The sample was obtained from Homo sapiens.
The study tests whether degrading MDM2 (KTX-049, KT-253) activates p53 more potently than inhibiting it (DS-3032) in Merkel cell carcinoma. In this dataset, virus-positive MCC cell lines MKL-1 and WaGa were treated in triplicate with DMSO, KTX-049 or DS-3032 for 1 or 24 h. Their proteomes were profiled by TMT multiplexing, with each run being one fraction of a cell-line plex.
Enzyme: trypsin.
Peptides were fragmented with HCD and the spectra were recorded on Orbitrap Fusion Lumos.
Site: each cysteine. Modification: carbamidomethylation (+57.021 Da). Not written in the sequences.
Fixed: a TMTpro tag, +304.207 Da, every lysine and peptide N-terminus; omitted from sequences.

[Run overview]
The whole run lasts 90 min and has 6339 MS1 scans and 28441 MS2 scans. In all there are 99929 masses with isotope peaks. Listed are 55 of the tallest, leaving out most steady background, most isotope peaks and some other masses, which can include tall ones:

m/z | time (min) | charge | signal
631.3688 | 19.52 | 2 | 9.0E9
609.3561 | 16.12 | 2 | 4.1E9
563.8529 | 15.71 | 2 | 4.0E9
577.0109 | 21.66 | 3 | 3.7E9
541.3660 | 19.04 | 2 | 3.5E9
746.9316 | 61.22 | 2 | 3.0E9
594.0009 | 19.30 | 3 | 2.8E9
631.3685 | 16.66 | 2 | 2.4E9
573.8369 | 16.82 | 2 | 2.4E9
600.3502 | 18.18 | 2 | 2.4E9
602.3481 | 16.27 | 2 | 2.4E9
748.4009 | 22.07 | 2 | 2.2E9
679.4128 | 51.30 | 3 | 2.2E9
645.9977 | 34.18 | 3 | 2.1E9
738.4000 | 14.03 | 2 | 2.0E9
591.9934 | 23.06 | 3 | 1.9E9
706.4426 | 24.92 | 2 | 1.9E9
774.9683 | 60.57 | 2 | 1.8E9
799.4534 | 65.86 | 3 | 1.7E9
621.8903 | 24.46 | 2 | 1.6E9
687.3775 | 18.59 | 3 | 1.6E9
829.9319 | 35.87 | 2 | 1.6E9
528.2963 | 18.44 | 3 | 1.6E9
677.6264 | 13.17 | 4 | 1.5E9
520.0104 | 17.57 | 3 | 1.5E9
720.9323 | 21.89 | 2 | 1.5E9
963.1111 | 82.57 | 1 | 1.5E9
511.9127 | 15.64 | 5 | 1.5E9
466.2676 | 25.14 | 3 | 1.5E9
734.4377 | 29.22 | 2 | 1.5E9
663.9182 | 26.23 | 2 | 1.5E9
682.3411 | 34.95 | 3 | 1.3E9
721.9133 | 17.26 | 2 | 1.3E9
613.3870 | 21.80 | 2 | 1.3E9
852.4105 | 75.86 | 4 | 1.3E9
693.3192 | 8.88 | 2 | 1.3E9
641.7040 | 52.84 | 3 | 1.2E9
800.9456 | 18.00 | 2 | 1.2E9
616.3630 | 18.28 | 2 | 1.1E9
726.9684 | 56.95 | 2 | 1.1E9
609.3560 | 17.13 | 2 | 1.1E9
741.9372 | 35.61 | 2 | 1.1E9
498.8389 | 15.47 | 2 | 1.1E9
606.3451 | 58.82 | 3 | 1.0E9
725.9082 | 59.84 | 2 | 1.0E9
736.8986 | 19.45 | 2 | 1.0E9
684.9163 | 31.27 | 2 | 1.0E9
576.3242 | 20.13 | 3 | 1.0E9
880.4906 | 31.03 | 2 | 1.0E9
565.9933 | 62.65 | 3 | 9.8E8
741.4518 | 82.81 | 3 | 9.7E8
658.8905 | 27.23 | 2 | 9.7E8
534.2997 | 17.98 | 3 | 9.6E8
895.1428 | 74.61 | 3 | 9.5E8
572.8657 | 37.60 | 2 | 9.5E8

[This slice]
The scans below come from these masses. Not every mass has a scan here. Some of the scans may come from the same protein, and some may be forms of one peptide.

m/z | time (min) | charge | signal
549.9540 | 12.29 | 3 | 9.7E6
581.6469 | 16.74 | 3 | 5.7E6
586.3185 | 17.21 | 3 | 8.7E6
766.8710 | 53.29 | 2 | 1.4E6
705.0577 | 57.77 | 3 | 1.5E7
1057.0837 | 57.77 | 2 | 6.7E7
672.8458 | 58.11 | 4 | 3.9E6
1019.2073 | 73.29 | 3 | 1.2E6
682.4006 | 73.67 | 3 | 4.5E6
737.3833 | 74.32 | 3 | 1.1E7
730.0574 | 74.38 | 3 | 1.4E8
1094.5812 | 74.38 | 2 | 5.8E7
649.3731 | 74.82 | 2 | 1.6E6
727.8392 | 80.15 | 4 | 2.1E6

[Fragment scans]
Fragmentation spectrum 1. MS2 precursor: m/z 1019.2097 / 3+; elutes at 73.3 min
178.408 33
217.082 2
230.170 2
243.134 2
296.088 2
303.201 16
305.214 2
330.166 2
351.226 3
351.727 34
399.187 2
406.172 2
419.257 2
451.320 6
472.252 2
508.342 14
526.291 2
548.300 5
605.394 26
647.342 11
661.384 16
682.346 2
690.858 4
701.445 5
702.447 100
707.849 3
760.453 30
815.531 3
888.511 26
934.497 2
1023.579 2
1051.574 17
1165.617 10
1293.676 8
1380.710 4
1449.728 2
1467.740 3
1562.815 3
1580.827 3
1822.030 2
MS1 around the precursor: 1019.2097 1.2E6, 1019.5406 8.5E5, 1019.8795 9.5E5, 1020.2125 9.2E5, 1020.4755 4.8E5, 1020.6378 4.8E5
Possible sequences:
1. NELVQYNQSSLSEIEDSLPPGK: 99%
Fragment matches: 217.082 (SE internal), 243.134 (EL internal), 303.201 (y3²⁺), 305.214 (intact tag), 330.166 (LSE internal), 351.727 (y4²⁺), 406.172 (QYN internal), 419.257 (b1), 451.320 (y1), 508.342 (y2), 548.300 (b2), 605.394 (y3), 661.384 (b3), 702.447 (y4), 760.453 (b4), 815.531 (y5), 888.511 (b5), 1023.579 (a6), 1051.574 (b6), 1165.617 (b7), 1293.676 (b8), 1380.710 (b9), 1449.728 (b10-H2O), 1467.740 (b10), 1562.815 (b11-H2O), 1580.827 (b11)

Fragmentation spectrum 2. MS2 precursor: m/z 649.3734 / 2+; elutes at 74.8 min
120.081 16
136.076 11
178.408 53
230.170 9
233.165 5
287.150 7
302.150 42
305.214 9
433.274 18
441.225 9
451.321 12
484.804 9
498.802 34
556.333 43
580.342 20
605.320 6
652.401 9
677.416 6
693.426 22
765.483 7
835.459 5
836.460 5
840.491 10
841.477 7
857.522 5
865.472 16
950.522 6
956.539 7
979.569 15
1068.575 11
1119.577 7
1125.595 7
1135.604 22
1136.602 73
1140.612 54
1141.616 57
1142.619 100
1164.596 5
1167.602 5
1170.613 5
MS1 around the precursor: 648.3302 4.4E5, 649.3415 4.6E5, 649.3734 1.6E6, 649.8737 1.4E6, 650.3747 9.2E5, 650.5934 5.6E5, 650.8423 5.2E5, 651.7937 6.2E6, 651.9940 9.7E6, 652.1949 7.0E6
Possible sequences:
1. QFLFRPW: 95%
Fragment matches: 120.081 (immonium F), 302.150 (y2), 305.214 (intact tag), 433.274 (b1), 441.225 (y3-NH3), 498.802 (b5²⁺), 580.342 (b2), 605.320 (y4), 693.426 (b3), 840.491 (b4), 865.472 (y6), 979.569 (b5-NH3)

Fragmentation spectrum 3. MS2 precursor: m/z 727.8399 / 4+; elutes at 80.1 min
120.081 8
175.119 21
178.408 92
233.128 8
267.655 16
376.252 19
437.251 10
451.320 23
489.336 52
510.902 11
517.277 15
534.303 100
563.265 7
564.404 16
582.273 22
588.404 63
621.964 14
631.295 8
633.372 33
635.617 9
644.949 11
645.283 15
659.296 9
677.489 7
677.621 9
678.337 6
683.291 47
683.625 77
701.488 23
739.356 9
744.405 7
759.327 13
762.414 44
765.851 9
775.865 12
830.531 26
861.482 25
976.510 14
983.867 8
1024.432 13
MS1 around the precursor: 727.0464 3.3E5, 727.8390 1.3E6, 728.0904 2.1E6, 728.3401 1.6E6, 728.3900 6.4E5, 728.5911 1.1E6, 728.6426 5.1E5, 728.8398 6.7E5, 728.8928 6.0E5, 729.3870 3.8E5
Possible sequences:
1. ALVLELCCNDESGEDVEVPYVR with a calcium ion in place of two protons (+37.947 Da) (unlocalised): 90%
Fragment matches: 175.119 (y1), 267.655 (y4²⁺), 376.252 (b1), 437.251 (y3), 489.336 (b2), 517.277 (y4-NH3), 534.303 (y4), 588.404 (b3), 633.372 (y5), 701.488 (b4), 744.405 (y6-H2O), 762.414 (y6), 830.531 (b5), 861.482 (y7), 976.510 (y8)

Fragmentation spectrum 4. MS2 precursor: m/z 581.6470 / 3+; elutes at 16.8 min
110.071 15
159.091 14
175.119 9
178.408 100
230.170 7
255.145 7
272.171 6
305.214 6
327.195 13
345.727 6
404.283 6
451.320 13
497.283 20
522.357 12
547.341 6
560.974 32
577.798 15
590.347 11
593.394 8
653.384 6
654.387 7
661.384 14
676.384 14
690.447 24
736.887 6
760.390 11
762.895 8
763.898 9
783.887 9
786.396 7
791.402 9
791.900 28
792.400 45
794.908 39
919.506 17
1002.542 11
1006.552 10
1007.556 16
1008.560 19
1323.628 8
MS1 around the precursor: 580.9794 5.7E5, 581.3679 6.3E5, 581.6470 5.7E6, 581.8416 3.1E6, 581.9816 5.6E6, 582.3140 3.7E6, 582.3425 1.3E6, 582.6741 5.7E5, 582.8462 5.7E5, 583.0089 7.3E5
Possible sequences:
1. VGEAWQDRPGAPR: 99%
Fragment matches: 159.091 (immonium W), 175.119 (y1), 255.145 (y2-NH3), 272.171 (y2), 305.214 (intact tag), 327.195 (y6²⁺), 404.283 (b1), 497.283 (y5), 590.347 (b3), 653.384 (y6), 661.384 (b4)

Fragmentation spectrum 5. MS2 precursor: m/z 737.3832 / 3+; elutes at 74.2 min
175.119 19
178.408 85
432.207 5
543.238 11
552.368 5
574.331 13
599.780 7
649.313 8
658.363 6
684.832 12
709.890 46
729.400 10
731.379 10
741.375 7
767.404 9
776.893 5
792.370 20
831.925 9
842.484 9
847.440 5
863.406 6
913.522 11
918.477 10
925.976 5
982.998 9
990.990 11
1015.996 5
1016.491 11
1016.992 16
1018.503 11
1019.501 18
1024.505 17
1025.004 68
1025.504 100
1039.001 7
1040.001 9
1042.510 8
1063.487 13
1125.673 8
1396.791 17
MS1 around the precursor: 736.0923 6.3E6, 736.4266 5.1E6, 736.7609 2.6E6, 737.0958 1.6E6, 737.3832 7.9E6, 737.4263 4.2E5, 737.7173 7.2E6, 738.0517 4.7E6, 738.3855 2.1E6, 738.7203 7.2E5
Possible sequences:
1. NEEDAAELVALAQAVNAR + a sodium ion in place of a proton (+21.982 Da) (site open): 90%
Fragment matches: 175.119 (y1), 658.363 (y6), 709.890 (y14²⁺), 729.400 (y7), 731.379 (precursor-H2O³⁺), 767.404 (y15²⁺), 792.370 (b4), 831.925 (y16²⁺), 842.484 (y8), 863.406 (b5), 913.522 (y9), 1125.673 (y11)

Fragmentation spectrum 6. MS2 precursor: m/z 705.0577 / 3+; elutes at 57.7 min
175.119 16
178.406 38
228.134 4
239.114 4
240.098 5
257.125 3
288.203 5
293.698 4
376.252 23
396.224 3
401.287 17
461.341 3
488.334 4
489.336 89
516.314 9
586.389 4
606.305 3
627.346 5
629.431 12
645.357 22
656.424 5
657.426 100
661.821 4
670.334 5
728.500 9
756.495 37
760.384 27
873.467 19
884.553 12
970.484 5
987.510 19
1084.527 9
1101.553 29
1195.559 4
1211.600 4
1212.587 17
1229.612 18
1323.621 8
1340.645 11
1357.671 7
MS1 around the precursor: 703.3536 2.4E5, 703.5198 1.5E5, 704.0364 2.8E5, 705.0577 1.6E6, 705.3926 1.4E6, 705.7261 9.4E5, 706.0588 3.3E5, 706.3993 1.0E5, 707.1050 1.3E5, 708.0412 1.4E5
Possible sequences:
1. ALPAVQQNNLDEDLIR: 99%
Fragment matches: 175.119 (y1), 228.134 (VQ internal), 257.125 (QQ internal), 288.203 (y2), 376.252 (b1), 396.224 (PAVQ internal), 401.287 (y3), 461.341 (a2), 489.336 (b2), 516.314 (y4), 586.389 (b3), 606.305 (y10-H2O²⁺), 627.346 (y5-H2O), 629.431 (a4), 645.357 (y5), 657.426 (b4), 670.334 (y11-H2O²⁺), 728.500 (a5), 756.495 (b5), 760.384 (y6), 873.467 (y7), 884.553 (b6), 970.484 (y8-NH3), 987.510 (y8), 1084.527 (y9-NH3), 1101.553 (y9), 1211.600 (y10-H2O), 1212.587 (y10-NH3), 1229.612 (y10), 1340.645 (y11-NH3), 1357.671 (y11)

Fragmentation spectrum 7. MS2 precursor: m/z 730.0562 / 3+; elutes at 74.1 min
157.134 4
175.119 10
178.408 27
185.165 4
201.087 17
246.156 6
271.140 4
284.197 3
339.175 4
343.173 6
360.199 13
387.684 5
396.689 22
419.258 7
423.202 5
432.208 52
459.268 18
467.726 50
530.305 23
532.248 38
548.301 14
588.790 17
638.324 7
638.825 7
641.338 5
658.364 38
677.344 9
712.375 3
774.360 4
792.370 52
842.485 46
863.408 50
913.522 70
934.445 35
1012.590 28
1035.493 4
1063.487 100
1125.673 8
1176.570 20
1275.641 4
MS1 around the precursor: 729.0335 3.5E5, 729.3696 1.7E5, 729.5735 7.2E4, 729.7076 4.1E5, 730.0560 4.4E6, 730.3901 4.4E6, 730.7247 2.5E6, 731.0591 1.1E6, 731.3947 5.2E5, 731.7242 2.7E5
Compared with scan 5, this peptide measures about 21.98 Da lighter. Recurring here: scan 5's b4, b5, y1, y6, y8, y9 and y11.
Possible sequences:
1. NEEDAAELVALAQAVNAR: 99%
Fragment matches: 175.119 (y1), 201.087 (AE internal), 246.156 (y2), 271.140 (AQA internal), 284.197 (LVA internal), 343.173 (y3-NH3), 360.199 (y3), 419.258 (b1), 459.268 (y4), 530.305 (y5), 548.301 (b2), 641.338 (y6-NH3), 658.364 (y6), 677.344 (b3), 712.375 (y7-NH3), 774.360 (b4-H2O), 792.370 (b4), 842.485 (y8), 863.408 (b5), 913.522 (y9), 934.445 (b6), 1012.590 (y10), 1035.493 (a7), 1063.487 (b7), 1125.673 (y11), 1176.570 (b8), 1275.641 (b9)

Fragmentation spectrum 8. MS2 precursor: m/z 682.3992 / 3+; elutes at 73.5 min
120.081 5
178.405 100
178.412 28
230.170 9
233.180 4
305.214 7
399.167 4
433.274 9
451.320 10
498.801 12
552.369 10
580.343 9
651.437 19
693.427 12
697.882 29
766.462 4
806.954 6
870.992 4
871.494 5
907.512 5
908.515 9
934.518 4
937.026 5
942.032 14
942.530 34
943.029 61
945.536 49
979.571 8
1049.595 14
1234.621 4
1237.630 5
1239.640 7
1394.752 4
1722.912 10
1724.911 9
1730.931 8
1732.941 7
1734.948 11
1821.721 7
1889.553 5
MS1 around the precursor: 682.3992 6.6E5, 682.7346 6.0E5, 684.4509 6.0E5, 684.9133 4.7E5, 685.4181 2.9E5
Relative to scan 2, this peptide measures about 747.44 Da heavier. Shared peaks include scan 2's b1, b2, b3 and b5²⁺. Shifted by that mass: scan 2's y2 to 1049.595 (y6 here).
Possible sequences:
1. QFLFRPWDVTK: 99%
Fragment matches: 120.081 (immonium F), 305.214 (intact tag), 399.167 (PWD internal), 433.274 (b1), 451.320 (y1), 498.801 (b5²⁺), 552.369 (y2), 580.343 (b2), 651.437 (y3), 693.427 (b3), 697.882 (b8²⁺), 766.462 (y4), 979.571 (b5-NH3), 1049.595 (y6), 1394.752 (b8)

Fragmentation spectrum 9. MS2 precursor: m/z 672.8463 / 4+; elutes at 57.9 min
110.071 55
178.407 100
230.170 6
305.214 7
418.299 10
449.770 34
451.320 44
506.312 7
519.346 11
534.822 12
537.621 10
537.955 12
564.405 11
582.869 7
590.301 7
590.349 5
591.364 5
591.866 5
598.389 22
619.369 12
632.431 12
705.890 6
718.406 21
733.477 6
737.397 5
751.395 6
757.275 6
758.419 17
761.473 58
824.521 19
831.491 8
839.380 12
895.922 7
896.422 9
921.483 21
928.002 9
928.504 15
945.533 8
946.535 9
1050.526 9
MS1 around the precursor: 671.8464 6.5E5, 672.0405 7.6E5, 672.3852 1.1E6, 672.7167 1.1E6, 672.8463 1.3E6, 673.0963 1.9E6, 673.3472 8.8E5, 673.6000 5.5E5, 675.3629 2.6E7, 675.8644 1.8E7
Possible sequences:
1. ITLEHLGICCHEYCFK: 99%
Fragment matches: 110.071 (immonium H), 305.214 (intact tag), 418.299 (b1), 449.770 (b5²⁺), 451.320 (y1), 506.312 (b6²⁺), 519.346 (b2), 534.822 (b7²⁺), 591.364 (b8²⁺), 591.866 (b8²⁺ iso1), 598.389 (y2), 632.431 (b3), 733.477 (a4), 751.395 (b10²⁺), 758.419 (y3), 761.473 (b4), 839.380 (y10²⁺), 895.922 (y11²⁺), 896.422 (y11²⁺ iso1), 921.483 (y4), 1050.526 (y5)

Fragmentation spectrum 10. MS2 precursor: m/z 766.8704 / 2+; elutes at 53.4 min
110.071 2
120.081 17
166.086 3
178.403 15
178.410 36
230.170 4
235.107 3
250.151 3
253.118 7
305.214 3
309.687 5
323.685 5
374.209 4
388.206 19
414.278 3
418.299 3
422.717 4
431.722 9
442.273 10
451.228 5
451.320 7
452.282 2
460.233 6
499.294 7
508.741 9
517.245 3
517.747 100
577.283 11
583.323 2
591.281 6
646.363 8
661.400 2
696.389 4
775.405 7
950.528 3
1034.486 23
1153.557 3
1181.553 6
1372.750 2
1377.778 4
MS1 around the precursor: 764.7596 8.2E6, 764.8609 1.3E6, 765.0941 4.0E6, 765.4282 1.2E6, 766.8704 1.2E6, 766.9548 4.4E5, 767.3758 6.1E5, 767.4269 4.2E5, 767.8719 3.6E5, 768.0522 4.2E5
Possible sequences:
1. HGFESGDFVSF: 99%
Fragment matches: 110.071 (immonium H), 120.081 (immonium F), 166.086 (y1), 235.107 (y2-H2O), 253.118 (y2), 305.214 (intact tag), 414.278 (a1), 422.717 (b5-H2O²⁺), 431.722 (b5²⁺), 442.273 (b1), 451.228 (b6-H2O²⁺), 460.233 (b6²⁺), 499.294 (b2), 508.741 (b7-H2O²⁺), 517.747 (b7²⁺), 591.281 (b8²⁺), 646.363 (b3), 775.405 (b4), 1034.486 (b7), 1153.557 (a8), 1181.553 (b8)

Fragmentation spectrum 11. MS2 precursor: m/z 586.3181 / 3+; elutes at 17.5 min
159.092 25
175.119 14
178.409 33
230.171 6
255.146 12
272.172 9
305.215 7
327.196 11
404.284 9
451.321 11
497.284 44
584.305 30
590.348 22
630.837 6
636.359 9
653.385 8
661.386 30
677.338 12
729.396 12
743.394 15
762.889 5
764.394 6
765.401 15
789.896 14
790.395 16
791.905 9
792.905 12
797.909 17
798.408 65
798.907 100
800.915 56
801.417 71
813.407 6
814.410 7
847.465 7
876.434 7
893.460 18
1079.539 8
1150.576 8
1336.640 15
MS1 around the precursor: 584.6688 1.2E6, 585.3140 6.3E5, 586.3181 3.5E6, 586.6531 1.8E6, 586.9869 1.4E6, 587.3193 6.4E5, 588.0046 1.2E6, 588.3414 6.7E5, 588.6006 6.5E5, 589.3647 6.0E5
Possible sequences:
1. VGEAWQERPGAPR: 99%
Fragment matches: 159.092 (immonium W), 175.119 (y1), 255.146 (y2-NH3), 272.172 (y2), 305.215 (intact tag), 327.196 (y6²⁺), 404.284 (b1), 497.284 (y5), 584.305 (y10²⁺), 590.348 (b3), 630.837 (b8²⁺), 636.359 (y6-NH3), 653.385 (y6), 661.386 (b4), 677.338 (y12²⁺), 743.394 (b11²⁺), 765.401 (y7-NH3), 847.465 (b5), 893.460 (y8-NH3), 1079.539 (y9-NH3), 1150.576 (y10-NH3), 1336.640 (y12-NH3)

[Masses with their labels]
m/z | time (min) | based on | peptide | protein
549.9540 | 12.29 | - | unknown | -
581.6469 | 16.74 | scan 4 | VGEAWQDRPGAPR | ZNF185
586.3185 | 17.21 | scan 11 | VGEAWQERPGAPR | ZNF185
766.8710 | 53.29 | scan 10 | HGFESGDFVSF | UBA1
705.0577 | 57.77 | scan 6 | ALPAVQQNNLDEDLIR | UBA1
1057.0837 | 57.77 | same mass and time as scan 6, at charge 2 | ALPAVQQNNLDEDLIR | UBA1
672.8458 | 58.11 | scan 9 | ITLEHLGICCHEYCFK | ZNF185
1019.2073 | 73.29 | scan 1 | NELVQYNQSSLSEIEDSLPPGK | VPS13A
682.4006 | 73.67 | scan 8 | QFLFRPWDVTK | UBA1
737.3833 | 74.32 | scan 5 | NEEDAAELVALAQAVNAR with a sodium ion in place of a proton (+21.982 Da); the site is not settled | UBA1
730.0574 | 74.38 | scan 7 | NEEDAAELVALAQAVNAR | UBA1
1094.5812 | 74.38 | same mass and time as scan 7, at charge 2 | NEEDAAELVALAQAVNAR | UBA1
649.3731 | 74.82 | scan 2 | QFLFRPW | UBA1
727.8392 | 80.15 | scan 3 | ALVLELCCNDESGEDVEVPYVR + a calcium ion in place of two protons (+37.947 Da) (site open) | UBA1

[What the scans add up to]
- Scans 2, 3, 5, 6, 7, 8 and 10: 6 peptides of Ubiquitin-like modifier-activating enzyme 1 (UBA1, P22314). These scans cover residues 240-250, 351-384, 516-526 and 1033-1054 of its 1058 residues.
- Scans 4, 9 and 11: 3 peptides of Zinc finger protein 185 (ZNF185, O15231). These scans cover residues 417-429, 483-495 and 642-657 of its 689 residues.